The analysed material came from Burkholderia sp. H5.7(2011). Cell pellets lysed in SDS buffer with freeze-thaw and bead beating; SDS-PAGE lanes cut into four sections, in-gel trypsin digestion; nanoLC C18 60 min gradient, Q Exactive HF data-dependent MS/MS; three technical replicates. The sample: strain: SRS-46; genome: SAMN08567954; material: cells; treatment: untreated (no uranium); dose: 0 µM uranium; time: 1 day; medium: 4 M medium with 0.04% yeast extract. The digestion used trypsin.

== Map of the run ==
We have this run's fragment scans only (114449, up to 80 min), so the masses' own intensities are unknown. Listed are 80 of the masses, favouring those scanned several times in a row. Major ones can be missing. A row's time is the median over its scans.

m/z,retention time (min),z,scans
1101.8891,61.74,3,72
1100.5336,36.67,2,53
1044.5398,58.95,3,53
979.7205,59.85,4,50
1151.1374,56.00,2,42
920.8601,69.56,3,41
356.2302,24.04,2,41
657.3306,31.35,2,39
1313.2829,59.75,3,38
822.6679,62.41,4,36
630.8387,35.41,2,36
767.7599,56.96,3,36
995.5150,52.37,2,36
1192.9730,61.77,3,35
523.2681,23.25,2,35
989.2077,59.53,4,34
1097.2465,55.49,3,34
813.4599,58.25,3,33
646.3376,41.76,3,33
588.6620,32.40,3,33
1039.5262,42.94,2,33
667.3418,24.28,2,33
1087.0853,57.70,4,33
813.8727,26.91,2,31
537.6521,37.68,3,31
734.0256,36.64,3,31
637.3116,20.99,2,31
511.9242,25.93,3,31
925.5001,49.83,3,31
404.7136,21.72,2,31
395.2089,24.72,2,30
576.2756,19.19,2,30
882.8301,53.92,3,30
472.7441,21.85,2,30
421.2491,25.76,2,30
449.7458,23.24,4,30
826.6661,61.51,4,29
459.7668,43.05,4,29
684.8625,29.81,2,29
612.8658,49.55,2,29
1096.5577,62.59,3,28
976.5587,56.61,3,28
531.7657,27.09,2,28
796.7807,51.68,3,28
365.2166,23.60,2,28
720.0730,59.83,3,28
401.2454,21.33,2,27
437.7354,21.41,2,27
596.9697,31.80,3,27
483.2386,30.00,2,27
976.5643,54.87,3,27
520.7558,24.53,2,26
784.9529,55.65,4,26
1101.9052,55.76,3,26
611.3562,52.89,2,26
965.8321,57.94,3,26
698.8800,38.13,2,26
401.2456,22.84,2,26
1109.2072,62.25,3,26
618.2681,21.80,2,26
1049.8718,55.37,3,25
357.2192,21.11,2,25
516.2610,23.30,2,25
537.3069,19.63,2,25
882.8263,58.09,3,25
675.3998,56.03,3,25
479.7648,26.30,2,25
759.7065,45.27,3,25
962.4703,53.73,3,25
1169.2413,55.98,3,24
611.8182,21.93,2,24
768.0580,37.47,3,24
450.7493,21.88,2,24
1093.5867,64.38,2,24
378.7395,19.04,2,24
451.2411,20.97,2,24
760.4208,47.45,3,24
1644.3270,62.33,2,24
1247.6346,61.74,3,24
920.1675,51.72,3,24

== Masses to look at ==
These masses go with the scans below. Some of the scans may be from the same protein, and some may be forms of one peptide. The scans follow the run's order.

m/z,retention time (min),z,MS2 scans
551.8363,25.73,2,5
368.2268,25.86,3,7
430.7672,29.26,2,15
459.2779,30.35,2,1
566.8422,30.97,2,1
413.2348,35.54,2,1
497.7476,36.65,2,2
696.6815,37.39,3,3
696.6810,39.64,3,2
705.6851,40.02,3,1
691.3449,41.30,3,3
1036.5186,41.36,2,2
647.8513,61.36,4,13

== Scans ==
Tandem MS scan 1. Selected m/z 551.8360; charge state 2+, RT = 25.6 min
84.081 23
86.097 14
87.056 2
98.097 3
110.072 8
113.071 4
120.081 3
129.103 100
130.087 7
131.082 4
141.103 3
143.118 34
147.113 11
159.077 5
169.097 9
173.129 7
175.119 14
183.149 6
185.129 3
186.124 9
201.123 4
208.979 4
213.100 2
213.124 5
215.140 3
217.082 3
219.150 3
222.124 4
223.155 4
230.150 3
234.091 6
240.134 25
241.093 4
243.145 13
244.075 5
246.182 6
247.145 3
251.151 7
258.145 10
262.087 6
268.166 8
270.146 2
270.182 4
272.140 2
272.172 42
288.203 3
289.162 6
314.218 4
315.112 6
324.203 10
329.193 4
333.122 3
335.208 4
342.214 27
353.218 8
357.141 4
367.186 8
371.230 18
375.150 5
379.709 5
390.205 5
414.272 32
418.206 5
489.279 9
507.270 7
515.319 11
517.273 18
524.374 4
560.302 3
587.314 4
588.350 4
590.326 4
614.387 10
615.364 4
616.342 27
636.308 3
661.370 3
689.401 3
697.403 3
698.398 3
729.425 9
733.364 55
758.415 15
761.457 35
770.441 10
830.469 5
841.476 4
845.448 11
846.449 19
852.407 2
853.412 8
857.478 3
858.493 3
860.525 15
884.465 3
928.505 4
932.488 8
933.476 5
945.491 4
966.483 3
Annotation: 84.081 [imm K-17], 87.056 [a2], 120.081 [imm F], 129.103 [y1-18], 130.087 [y1-17], 147.113 [y1], 243.145 [b3], 246.182 [y2], 268.166 [internal-PAV], 270.146 [internal-TPA], 314.218 [a4], 324.203 [b4-18], 342.214 [b4], 414.272 [y4], 489.279 [b5], 515.319 [y5], 588.350 [b6], 614.387 [y6], 689.401 [b7], 761.457 [y7], 860.525 [y8]
Assignment: GGKVFVTPAVK, secure

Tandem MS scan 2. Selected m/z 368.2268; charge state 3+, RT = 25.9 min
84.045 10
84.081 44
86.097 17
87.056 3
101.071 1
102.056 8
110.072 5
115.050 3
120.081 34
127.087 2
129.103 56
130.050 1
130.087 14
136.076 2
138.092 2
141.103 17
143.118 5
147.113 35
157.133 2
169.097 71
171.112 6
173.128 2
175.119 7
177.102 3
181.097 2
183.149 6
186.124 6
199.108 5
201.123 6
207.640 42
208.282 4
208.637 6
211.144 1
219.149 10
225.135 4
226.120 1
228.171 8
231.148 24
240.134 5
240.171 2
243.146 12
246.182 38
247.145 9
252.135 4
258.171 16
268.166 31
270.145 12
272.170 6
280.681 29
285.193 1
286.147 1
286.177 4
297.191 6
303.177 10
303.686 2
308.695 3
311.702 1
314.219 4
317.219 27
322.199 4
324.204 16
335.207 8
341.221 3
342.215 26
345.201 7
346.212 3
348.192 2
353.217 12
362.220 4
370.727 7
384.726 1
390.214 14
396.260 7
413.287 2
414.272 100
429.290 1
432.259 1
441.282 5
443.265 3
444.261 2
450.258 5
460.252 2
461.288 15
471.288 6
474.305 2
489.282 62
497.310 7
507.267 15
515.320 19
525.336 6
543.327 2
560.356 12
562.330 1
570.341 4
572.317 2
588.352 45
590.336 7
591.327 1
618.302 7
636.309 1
Same neutral mass as scan 1, at another charge and at about the same time. The peaks in common include scan 1's b3, b4, b5, b6, y1, y2, y4 and y5.
Annotation: 84.081 [imm K-17], 87.056 [a2], 115.050 [b2], 120.081 [imm F], 129.103 [y1-18], 130.087 [y1-17], 141.103 [internal-PA-28], 143.118 [internal-AV-28], 147.113 [y1], 169.097 [internal-PA], 171.112 [internal-AV], 173.128 [internal-VT-28], 181.097 [internal-TP-18], 186.124 [internal-GK], 199.108 [internal-TP], 201.123 [internal-VT], 207.640 [y4^2+], 219.149 [internal-VF-28], 225.135 [b3-18], 226.120 [b3-17], 228.171 [y2-18], 243.146 [b3], 246.182 [y2], 247.145 [internal-VF], 252.135 [internal-TPA-18], 268.166 [internal-PAV], 270.145 [internal-TPA], 285.193 [internal-GKV], 314.219 [a4], 317.219 [y3], 324.204 [b4-18], 342.215 [b4], 345.201 [b7^2+], 346.212 [internal-VFV], 348.192 [internal-FVT], 362.220 [parent-18^3+], 384.726 [b8-18^2+], 396.260 [y4-18], 414.272 [y4], 432.259 [internal-GKVF], 461.288 [a5], 474.305 [internal-KVFV], 489.282 [b5], 497.310 [y5-18], 515.320 [y5], 560.356 [a6], 570.341 [b6-18], 588.352 [b6]
Assignment: GGKVFVTPAVK, secure

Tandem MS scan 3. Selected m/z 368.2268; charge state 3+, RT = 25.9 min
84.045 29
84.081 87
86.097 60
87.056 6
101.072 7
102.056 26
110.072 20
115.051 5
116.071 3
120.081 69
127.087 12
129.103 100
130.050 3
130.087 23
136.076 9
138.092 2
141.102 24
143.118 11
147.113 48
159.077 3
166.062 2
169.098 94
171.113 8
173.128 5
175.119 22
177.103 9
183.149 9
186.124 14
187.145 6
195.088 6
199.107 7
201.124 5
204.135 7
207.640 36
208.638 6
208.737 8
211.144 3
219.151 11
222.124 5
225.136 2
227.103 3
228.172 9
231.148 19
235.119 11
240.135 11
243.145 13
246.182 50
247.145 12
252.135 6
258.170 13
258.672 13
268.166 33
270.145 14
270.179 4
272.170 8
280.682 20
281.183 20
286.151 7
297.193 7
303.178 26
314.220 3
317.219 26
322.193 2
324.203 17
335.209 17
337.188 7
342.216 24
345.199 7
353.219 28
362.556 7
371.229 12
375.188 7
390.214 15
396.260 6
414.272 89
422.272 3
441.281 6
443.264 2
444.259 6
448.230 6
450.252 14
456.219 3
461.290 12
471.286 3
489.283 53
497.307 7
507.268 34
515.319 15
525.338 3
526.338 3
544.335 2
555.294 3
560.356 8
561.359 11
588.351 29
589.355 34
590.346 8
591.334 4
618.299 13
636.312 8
Same precursor as scan 2 and at about the same time. The peaks in common include that scan's b5, b6, y1, y2, y3, y4, y4^2+ and y5.
Annotation: 84.081 [imm K-17], 87.056 [a2], 115.051 [b2], 120.081 [imm F], 129.103 [y1-18], 130.087 [y1-17], 147.113 [y1], 207.640 [y4^2+], 225.136 [b3-18], 228.172 [y2-18], 243.145 [b3], 246.182 [y2], 252.135 [internal-TPA-18], 268.166 [internal-PAV], 270.145 [internal-TPA], 314.220 [a4], 317.219 [y3], 324.203 [b4-18], 342.216 [b4], 396.260 [y4-18], 414.272 [y4], 461.290 [a5], 489.283 [b5], 497.307 [y5-18], 515.319 [y5], 560.356 [a6], 588.351 [b6]
Assignment: GGKVFVTPAVK, secure

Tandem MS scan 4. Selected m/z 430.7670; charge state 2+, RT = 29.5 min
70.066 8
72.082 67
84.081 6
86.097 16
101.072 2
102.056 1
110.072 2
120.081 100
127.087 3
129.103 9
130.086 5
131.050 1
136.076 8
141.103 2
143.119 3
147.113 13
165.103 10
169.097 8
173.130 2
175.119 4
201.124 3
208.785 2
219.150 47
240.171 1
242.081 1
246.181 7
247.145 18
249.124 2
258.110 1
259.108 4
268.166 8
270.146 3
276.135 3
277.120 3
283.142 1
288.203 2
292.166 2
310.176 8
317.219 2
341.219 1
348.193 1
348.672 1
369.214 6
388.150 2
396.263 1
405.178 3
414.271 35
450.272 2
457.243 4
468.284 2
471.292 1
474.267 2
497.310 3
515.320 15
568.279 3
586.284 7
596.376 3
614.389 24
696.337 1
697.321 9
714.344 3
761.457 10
Relative to scan 1, the neutral mass is about 242.14 Da lighter. The peaks in common include that scan's y1, y2, y4, y5, y6 and y7. Moved by the same mass: scan 1's b5 to 247.145 (b2 here).
Annotation: 70.066 [imm P], 72.082 [imm V], 84.081 [imm K-17], 120.081 [imm F], 129.103 [y1-18], 130.086 [y1-17], 141.103 [internal-PA-28], 147.113 [y1], 169.097 [internal-PA], 173.130 [internal-VT-28], 201.124 [internal-VT], 219.150 [a2], 246.181 [y2], 247.145 [b2], 268.166 [internal-PAV], 270.146 [internal-TPA], 317.219 [y3], 348.193 [internal-FVT], 369.214 [internal-VTPA], 396.263 [y4-18], 414.271 [y4], 497.310 [y5-18], 515.320 [y5], 596.376 [y6-18], 614.389 [y6], 761.457 [y7]
Assignment: VFVTPAVK, secure

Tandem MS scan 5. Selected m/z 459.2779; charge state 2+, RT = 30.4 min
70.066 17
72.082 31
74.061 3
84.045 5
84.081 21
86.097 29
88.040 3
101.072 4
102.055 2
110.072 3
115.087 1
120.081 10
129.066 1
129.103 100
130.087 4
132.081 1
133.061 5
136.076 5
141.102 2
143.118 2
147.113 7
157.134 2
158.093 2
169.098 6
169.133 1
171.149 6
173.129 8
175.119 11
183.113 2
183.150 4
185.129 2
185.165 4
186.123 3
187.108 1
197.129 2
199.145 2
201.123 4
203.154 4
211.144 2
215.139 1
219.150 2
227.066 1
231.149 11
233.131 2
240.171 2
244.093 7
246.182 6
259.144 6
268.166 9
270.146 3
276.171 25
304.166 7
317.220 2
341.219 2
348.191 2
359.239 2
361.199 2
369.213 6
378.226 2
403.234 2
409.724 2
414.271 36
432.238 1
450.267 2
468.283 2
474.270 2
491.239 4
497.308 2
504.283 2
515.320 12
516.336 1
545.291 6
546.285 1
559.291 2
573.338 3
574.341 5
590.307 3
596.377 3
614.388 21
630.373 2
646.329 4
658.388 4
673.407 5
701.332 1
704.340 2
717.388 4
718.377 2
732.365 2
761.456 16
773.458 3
Relative to scan 4, the neutral mass is about 57.02 Da heavier. Shared peaks include scan 4's y1, y2, y3, y4, y5, y6 and y7. Moved by the same mass: scan 4's b2 to 304.166.
Annotation: 70.066 [imm P], 72.082 [imm V], 74.061 [imm T], 84.081 [imm K-17], 120.081 [imm F], 129.103 [a1], 130.087 [y1-17], 141.102 [internal-PA-28], 147.113 [y1], 169.098 [internal-PA], 173.129 [internal-VT-28], 183.113 [internal-VT-18], 201.123 [internal-VT], 246.182 [y2], 268.166 [internal-PAV], 270.146 [internal-TPA], 276.171 [a2], 304.166 [b2], 317.220 [y3], 348.191 [internal-FVT], 369.213 [internal-VTPA], 403.234 [b3], 414.271 [y4], 450.267 [parent-18^2+], 497.308 [y5-18], 504.283 [b4], 515.320 [y5], 596.377 [y6-18], 614.388 [y6], 761.456 [y7]
Assignment: [Carbamidomethyl]-VFVTPAVK, probable

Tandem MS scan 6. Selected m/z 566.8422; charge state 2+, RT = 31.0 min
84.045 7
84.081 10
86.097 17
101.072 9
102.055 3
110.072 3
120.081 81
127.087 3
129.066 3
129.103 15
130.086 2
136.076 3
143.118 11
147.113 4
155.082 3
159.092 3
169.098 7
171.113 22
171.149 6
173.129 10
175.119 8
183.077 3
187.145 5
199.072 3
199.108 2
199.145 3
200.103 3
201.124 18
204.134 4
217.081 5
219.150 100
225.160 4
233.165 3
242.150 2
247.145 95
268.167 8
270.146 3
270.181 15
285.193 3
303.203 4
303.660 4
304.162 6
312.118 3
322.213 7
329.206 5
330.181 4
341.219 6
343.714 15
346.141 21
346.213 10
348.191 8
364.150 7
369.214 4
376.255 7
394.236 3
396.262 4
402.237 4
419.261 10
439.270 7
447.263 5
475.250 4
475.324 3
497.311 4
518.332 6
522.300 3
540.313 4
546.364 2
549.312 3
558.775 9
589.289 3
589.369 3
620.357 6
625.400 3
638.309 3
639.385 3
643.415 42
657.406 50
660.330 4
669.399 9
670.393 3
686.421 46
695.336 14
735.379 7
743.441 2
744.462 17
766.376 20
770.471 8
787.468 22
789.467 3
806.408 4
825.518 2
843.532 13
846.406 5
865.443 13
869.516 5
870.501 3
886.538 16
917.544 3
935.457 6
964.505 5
Relative to scan 4, this peptide measures about 272.15 Da heavier. Recurring here: that scan's b2 and y1. Moved by the same mass: that scan's y2 to 518.332 (y4 here), y3 to 589.369 (y5 here), y4 to 686.421 (y6 here), y5 to 787.468 (y7 here), y6 to 886.538 (y8 here).
Annotation: 84.081 [imm K-17], 120.081 [imm F], 129.103 [y1-18], 130.086 [y1-17], 143.118 [internal-AV-28], 147.113 [y1], 169.098 [internal-PA], 171.113 [internal-AV], 173.129 [internal-VT-28], 199.108 [internal-TP], 201.124 [internal-VT], 219.150 [a2], 247.145 [b2], 268.167 [internal-PAV], 270.146 [internal-TPA], 330.181 [internal-FVT-18], 343.714 [y6^2+], 346.213 [b3], 348.191 [internal-FVT], 369.214 [internal-VTPA], 394.236 [y7^2+], 402.237 [y3-17], 419.261 [y3], 439.270 [internal-PAVK[Carbamyl]], 447.263 [b4], 518.332 [y4], 540.313 [internal-PAVK[Carbamyl]T], 589.369 [y5], 669.399 [y6-17], 686.421 [y6], 787.468 [y7], 869.516 [y8-17], 886.538 [y8]
Assignment: VFVTPAVK[Carbamyl]TK, probable

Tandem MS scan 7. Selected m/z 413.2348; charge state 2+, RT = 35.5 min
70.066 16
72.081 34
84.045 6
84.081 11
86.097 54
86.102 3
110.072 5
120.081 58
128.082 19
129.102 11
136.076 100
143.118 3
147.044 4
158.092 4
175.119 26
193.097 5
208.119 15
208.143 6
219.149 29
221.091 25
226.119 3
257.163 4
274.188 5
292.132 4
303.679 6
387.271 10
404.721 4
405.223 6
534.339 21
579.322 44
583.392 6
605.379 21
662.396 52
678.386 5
Annotation: 72.081 [imm V], 86.097 [imm L/I], 120.081 [imm F], 136.076 [imm Y], 158.092 [y1-17], 175.119 [y1], 193.097 [a2], 221.091 [b2], 257.163 [y2-17], 274.188 [y2], 292.132 [b3], 387.271 [y3], 404.721 [parent-17^2+], 534.339 [y4], 605.379 [y5], 662.396 [y6]
Assignment: YGAFLVR, secure

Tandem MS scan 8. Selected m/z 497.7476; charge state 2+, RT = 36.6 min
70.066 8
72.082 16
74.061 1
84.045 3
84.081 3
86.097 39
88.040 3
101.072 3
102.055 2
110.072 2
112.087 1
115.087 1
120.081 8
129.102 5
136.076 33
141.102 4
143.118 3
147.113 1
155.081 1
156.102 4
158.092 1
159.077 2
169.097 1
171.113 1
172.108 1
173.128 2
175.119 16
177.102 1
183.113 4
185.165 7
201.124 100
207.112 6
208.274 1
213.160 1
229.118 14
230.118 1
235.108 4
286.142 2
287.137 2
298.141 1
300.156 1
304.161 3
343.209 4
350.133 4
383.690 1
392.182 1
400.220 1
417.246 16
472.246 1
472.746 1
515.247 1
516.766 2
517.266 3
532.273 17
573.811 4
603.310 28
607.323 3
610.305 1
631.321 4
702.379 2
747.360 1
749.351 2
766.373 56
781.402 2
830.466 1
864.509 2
Annotation: no ion series assigned
Assignment: none found

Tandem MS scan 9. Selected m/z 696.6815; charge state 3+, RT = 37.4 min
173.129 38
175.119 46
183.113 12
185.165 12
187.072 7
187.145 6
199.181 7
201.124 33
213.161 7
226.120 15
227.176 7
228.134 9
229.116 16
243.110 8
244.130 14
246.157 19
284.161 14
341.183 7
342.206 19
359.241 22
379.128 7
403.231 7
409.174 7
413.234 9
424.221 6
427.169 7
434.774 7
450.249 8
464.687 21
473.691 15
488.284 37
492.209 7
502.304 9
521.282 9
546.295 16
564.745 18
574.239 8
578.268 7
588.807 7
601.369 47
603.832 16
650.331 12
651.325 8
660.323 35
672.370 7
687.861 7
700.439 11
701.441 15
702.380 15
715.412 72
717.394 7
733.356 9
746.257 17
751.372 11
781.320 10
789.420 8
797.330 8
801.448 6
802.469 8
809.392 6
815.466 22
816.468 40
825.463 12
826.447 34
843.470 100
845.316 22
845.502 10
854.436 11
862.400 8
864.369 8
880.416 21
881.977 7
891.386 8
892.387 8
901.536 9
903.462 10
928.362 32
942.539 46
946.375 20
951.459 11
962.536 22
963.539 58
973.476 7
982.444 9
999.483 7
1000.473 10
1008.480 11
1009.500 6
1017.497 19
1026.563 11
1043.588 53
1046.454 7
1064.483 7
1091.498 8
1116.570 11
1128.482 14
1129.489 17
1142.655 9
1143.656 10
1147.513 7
Annotation: 173.129 [internal-VT-28], 175.119 [y1], 183.113 [internal-VT-18], 201.124 [internal-VT], 228.134 [internal-VQ], 243.110 [internal-QN], 246.157 [y2], 359.241 [y3], 413.234 [y7-18^2+], 464.687 [b9-18^2+], 473.691 [b9^2+], 488.284 [y4], 564.745 [b11-18^2+], 601.369 [y5], 715.412 [y6], 746.257 [b7], 825.463 [y7-18], 826.447 [y7-17], 843.470 [y7], 928.362 [b9-18], 942.539 [y8], 946.375 [b9], 1026.563 [y9-17], 1043.588 [y9], 1128.482 [b11-18], 1129.489 [b11-18 iso1], 1142.655 [y10], 1143.656 [y10 iso1]
Assignment: MTGHM[Oxidation]GDVTVTVQNLEIAR, probable or M[Oxidation]TGHMGDVTVTVQNLEIAR, outside chance
Same sequence; the site is what is uncertain.

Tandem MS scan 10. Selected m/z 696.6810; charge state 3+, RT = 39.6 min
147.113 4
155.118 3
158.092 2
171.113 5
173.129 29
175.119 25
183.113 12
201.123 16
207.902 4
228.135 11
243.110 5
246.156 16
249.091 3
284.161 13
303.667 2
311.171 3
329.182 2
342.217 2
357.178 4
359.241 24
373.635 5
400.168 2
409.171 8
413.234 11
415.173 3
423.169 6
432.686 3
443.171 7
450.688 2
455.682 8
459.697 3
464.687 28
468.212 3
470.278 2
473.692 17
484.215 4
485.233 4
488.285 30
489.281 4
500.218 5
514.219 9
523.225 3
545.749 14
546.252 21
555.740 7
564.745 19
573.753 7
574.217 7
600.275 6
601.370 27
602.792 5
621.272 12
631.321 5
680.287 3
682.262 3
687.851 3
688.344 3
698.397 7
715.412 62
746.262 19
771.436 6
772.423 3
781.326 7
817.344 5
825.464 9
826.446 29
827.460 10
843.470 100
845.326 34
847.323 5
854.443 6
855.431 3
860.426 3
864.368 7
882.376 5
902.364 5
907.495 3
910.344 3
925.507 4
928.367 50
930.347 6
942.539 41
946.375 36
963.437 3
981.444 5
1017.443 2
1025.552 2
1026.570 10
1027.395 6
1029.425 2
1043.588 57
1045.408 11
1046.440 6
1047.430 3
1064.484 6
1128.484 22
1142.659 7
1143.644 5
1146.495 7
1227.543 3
Same precursor as scan 9, but 2 min later. A modification may sit on another residue here, which would move the fragments between the two sites. Shared peaks include that scan's y3, y4, y5, y6, y7, y8, y9 and y10.
Annotation: 158.092 [y1-17], 173.129 [internal-VT-28], 175.119 [y1], 183.113 [internal-VT-18], 201.123 [internal-VT], 228.135 [internal-VQ], 243.110 [internal-QN], 246.156 [y2], 249.091 [b2], 311.171 [internal-TVQ-18], 329.182 [internal-TVQ], 342.217 [y3-17], 357.178 [internal-NLE], 359.241 [y3], 373.635 [b7^2+], 413.234 [y7-18^2+], 415.173 [a4], 423.169 [b8^2+], 443.171 [b4], 464.687 [b9-18^2+], 470.278 [y4-18], 473.692 [b9^2+], 488.285 [y4], 514.219 [b10-18^2+], 523.225 [b10^2+], 564.745 [b11-18^2+], 573.753 [b11^2+], 574.217 [b5], 601.370 [y5], 682.262 [b7-64], 715.412 [y6], 746.262 [b7], 781.326 [b8-64], 825.464 [y7-18], 826.446 [y7-17], 843.470 [y7], 845.326 [b8], 882.376 [b9-64], 925.507 [y8-17], 928.367 [b9-18], 942.539 [y8], 946.375 [b9], 981.444 [b10-64], 1026.570 [y9-17], 1043.588 [y9], 1128.484 [b11-18], 1142.659 [y10], 1146.495 [b11], 1227.543 [b12-18]
Assignment: M[Oxidation]TGHMGDVTVTVQNLEIAR, probable or MTGHM[Oxidation]GDVTVTVQNLEIAR, outside chance
Same sequence; the site is what is uncertain.

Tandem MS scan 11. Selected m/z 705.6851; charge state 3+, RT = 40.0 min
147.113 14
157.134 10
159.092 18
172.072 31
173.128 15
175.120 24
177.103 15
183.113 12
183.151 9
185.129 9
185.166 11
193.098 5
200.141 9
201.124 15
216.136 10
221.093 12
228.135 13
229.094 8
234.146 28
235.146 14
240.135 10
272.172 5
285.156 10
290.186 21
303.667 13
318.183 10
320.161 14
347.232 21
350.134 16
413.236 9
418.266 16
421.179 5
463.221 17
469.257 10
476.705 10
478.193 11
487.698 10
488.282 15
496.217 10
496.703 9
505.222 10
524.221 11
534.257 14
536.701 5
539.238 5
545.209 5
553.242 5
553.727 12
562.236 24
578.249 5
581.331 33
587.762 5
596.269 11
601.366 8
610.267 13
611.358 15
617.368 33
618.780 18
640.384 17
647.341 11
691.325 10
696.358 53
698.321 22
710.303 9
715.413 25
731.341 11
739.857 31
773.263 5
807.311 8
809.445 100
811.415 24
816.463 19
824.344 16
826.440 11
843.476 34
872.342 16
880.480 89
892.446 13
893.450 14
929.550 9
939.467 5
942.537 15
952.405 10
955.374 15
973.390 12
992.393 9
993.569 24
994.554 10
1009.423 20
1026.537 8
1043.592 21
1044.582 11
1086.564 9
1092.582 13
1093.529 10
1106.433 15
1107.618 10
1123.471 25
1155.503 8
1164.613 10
Against scan 9, the neutral mass is about 27.01 Da heavier. Shared peaks include scan 9's y1, y4, y5, y6, y7, y8 and y9. Shifted by that mass: scan 9's b7 to 773.263, b9 to 973.390.
Annotation: 175.120 [y1], 413.236 [y7-18^2+], 478.193 [b9-18^2+], 488.282 [y4], 578.249 [b11-18^2+], 601.366 [y5], 715.413 [y6], 773.263 [b7], 826.440 [y7-17], 843.476 [y7], 872.342 [b8], 942.537 [y8], 955.374 [b9-18], 973.390 [b9], 1043.592 [y9], 1155.503 [b11-18]
Assignment: [Carbamyl]-MTGHMGDVTVTVQNLEIAR, uncertain

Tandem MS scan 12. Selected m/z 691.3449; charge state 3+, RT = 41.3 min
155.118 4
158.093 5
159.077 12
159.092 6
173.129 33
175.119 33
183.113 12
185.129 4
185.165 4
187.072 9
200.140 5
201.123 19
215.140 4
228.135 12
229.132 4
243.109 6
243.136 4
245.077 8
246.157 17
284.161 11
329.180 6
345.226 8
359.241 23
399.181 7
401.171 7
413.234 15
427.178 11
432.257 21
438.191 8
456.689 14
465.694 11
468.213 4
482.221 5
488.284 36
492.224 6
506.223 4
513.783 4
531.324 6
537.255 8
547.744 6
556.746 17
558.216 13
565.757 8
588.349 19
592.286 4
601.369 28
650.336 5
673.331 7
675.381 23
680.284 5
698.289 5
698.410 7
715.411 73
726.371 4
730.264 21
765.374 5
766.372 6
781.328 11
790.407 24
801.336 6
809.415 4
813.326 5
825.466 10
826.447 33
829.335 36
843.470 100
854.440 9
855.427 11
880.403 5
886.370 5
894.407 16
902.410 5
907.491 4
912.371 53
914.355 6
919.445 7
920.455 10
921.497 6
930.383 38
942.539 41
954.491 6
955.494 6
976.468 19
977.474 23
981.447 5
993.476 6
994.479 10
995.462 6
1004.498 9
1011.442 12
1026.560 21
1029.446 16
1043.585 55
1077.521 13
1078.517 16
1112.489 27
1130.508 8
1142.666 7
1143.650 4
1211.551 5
Against scan 10, this peptide measures about 16.01 Da lighter. The peaks in common include scan 10's y2, y3, y4, y5, y6, y7, y8 and y9. Shifted by that mass, divided by the ion's charge: scan 10's b5 to 558.216, b7 to 730.264, b8 to 829.335, b9 to 930.383, b9^2+ to 465.694.
Annotation: 158.093 [y1-17], 159.077 [internal-TG], 173.129 [internal-VT-28], 175.119 [y1], 183.113 [internal-VT-18], 185.129 [internal-IA], 200.140 [internal-VQ-28], 201.123 [internal-VT], 215.140 [internal-LE-28], 228.135 [internal-VQ], 229.132 [y2-17], 243.109 [internal-QN], 243.136 [internal-LE], 246.157 [y2], 359.241 [y3], 399.181 [a4], 413.234 [y7-18^2+], 427.178 [b4], 456.689 [b9-18^2+], 465.694 [b9^2+], 488.284 [y4], 506.223 [b10-18^2+], 513.783 [y9-17^2+], 556.746 [b11-18^2+], 558.216 [b5], 565.757 [b11^2+], 601.369 [y5], 715.411 [y6], 730.264 [b7], 801.336 [a8], 825.466 [y7-18], 826.447 [y7-17], 829.335 [b8], 843.470 [y7], 912.371 [b9-18], 930.383 [b9], 942.539 [y8], 1011.442 [b10-18], 1026.560 [y9-17], 1029.446 [b10], 1043.585 [y9], 1112.489 [b11-18], 1130.508 [b11], 1211.551 [b12-18]
Assignment: MTGHMGDVTVTVQNLEIAR, secure

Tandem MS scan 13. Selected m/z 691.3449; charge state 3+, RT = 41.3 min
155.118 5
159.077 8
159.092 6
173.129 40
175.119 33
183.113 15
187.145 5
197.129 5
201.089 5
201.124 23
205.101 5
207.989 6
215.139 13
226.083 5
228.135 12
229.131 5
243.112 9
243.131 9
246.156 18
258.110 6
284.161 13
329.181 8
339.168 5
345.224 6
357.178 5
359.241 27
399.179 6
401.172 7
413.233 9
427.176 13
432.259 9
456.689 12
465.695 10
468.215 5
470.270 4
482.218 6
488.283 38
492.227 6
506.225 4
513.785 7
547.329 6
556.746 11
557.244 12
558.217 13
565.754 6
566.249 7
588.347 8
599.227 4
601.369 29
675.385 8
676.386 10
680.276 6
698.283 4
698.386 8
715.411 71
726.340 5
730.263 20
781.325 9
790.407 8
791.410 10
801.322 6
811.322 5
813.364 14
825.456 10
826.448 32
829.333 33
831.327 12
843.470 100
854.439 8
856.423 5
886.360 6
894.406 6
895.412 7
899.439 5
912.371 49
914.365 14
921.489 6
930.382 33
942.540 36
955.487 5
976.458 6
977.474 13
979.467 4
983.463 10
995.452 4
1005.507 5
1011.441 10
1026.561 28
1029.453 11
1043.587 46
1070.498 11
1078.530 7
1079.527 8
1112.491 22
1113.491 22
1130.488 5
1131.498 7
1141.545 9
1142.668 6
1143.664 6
The same precursor as scan 12 and at about the same time. Shared peaks include that scan's y2, y3, y4, y5, y6, y7, y8 and y9.
Annotation: 159.077 [internal-TG], 173.129 [internal-VT-28], 175.119 [y1], 183.113 [internal-VT-18], 201.124 [internal-VT], 205.101 [a2], 228.135 [internal-VQ], 229.131 [y2-17], 246.156 [y2], 329.181 [internal-TVQ], 339.168 [internal-NLE-18], 357.178 [internal-NLE], 359.241 [y3], 399.179 [a4], 413.233 [y7-18^2+], 427.176 [b4], 456.689 [b9-18^2+], 465.695 [b9^2+], 470.270 [y4-18], 488.283 [y4], 506.225 [b10-18^2+], 513.785 [y9-17^2+], 556.746 [b11-18^2+], 557.244 [b11-18^2+ iso1], 558.217 [b5], 565.754 [b11^2+], 601.369 [y5], 698.386 [y6-17], 715.411 [y6], 730.263 [b7], 811.322 [b8-18], 825.456 [y7-18], 826.448 [y7-17], 829.333 [b8], 843.470 [y7], 912.371 [b9-18], 930.382 [b9], 942.540 [y8], 1011.441 [b10-18], 1026.561 [y9-17], 1029.453 [b10], 1043.587 [y9], 1112.491 [b11-18], 1113.491 [b11-18 iso1], 1130.488 [b11]
Assignment: MTGHMGDVTVTVQNLEIAR, secure

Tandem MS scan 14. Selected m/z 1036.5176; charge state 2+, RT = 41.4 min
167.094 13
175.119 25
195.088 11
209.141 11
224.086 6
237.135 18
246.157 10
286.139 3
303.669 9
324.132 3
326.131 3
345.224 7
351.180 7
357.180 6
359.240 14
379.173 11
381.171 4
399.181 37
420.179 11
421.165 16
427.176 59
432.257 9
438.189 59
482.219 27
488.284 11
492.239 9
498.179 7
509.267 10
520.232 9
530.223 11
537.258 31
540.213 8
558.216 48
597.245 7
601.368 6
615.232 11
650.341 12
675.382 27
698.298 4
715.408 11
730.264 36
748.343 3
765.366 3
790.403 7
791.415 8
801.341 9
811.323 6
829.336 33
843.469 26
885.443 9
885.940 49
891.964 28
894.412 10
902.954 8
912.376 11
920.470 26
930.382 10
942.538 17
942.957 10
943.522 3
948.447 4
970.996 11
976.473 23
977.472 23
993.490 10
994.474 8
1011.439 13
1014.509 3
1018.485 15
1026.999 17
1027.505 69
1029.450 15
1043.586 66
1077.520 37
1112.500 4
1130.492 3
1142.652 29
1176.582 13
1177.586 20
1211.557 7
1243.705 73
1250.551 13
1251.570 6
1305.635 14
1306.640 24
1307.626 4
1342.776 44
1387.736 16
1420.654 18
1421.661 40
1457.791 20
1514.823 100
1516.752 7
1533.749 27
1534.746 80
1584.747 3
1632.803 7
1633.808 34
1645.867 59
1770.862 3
Same neutral mass as scan 12, in a different charge state and at about the same time. Shared peaks include scan 12's y2, y3, y4, y5, y6, y7, y8 and y9.
Annotation: 167.094 [internal-GH-28], 175.119 [y1], 195.088 [internal-GH], 246.157 [y2], 326.131 [internal-GHM], 357.180 [internal-NLE], 359.240 [y3], 399.181 [a4], 427.176 [b4], 488.284 [y4], 530.223 [a5], 540.213 [b5-18], 558.216 [b5], 601.368 [y5], 615.232 [b6], 715.408 [y6], 730.264 [b7], 801.341 [a8], 811.323 [b8-18], 829.336 [b8], 843.469 [y7], 891.964 [y16^2+], 912.376 [b9-18], 920.470 [y17^2+], 930.382 [b9], 942.538 [y8], 970.996 [y18^2+], 1011.439 [b10-18], 1027.505 [parent-18^2+], 1029.450 [b10], 1043.586 [y9], 1112.500 [b11-18], 1130.492 [b11], 1142.652 [y10], 1211.557 [b12-18], 1243.705 [y11], 1342.776 [y12], 1457.791 [y13], 1514.823 [y14], 1584.747 [b15], 1645.867 [y15]
Assignment: MTGHMGDVTVTVQNLEIAR, secure

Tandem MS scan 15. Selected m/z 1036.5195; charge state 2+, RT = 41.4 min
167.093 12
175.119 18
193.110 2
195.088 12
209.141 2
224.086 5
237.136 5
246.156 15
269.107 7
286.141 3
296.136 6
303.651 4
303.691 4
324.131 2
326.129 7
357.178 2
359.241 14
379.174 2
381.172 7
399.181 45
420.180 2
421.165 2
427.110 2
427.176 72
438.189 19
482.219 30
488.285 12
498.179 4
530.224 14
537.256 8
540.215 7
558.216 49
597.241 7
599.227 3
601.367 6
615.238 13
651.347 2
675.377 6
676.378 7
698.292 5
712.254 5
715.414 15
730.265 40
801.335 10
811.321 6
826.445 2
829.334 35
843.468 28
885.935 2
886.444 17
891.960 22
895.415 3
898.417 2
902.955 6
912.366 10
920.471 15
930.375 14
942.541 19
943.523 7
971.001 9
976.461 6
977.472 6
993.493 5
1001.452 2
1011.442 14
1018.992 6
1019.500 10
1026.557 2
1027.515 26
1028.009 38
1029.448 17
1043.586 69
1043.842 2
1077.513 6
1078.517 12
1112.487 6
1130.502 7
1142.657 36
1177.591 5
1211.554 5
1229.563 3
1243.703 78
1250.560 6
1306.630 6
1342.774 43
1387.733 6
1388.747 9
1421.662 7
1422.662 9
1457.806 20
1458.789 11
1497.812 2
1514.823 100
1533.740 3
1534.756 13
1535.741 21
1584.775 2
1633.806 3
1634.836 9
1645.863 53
The same precursor as scan 14 and at about the same time. The peaks in common include scan 14's y11, y12, y13, y14, y15, y16^2+, y17^2+ and y18^2+.
Annotation: 167.093 [internal-GH-28], 175.119 [y1], 195.088 [internal-GH], 246.156 [y2], 269.107 [internal-HM], 296.136 [internal-TGH], 326.129 [internal-GHM], 357.178 [internal-NLE], 359.241 [y3], 399.181 [a4], 427.176 [b4], 488.285 [y4], 530.224 [a5], 558.216 [b5], 601.367 [y5], 615.238 [b6], 712.254 [b7-18], 715.414 [y6], 730.265 [b7], 801.335 [a8], 811.321 [b8-18], 826.445 [y7-17], 829.334 [b8], 843.468 [y7], 891.960 [y16^2+], 912.366 [b9-18], 920.471 [y17^2+], 930.375 [b9], 942.541 [y8], 971.001 [y18^2+], 1001.452 [a10], 1011.442 [b10-18], 1026.557 [y9-17], 1027.515 [parent-18^2+], 1028.009 [parent-17^2+], 1029.448 [b10], 1043.586 [y9], 1112.487 [b11-18], 1130.502 [b11], 1142.657 [y10], 1211.554 [b12-18], 1229.563 [b12], 1243.703 [y11], 1342.774 [y12], 1457.806 [y13], 1497.812 [y14-17], 1514.823 [y14], 1584.775 [b15], 1645.863 [y15]
Assignment: MTGHMGDVTVTVQNLEIAR, secure

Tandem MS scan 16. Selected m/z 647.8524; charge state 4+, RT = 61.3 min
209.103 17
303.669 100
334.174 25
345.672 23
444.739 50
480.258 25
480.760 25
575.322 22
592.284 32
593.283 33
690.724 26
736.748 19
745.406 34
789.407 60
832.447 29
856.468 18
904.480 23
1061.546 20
Annotation: no ion series assigned
Assignment: not identified

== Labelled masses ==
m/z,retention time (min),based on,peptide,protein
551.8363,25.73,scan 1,GGKVFVTPAVK,rplC
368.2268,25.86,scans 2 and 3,GGKVFVTPAVK,rplC
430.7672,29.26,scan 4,VFVTPAVK,rplC
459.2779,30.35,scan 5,[Carbamidomethyl]-VFVTPAVK,rplC
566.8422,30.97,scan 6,VFVTPAVK[Carbamyl]TK,rplC
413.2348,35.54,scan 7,YGAFLVR,Uncharacterized protein (A0ABD4DVI0)
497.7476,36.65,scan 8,unlabelled,-
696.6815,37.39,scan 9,MTGHM[Oxidation]GDVTVTVQNLEIAR (site uncertain),rplC
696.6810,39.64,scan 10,M[Oxidation]TGHMGDVTVTVQNLEIAR (site uncertain),rplC
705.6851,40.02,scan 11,[Carbamyl]-MTGHMGDVTVTVQNLEIAR (uncertain),"rplC, if the peptide is right"
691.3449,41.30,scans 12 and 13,MTGHMGDVTVTVQNLEIAR,rplC
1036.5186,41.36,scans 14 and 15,MTGHMGDVTVTVQNLEIAR,rplC
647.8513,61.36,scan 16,unlabelled,-

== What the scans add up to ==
- Scans 1, 2, 3, 4, 5, 6, 9, 10, 12, 13, 14 and 15: 4 peptides of Large ribosomal subunit protein uL3 (rplC, A0A081V0Y6, Burkholderia cepacia). These scans cover residues 164-182 and 201-213 of its 216 residues. Scan 11 may belong here too.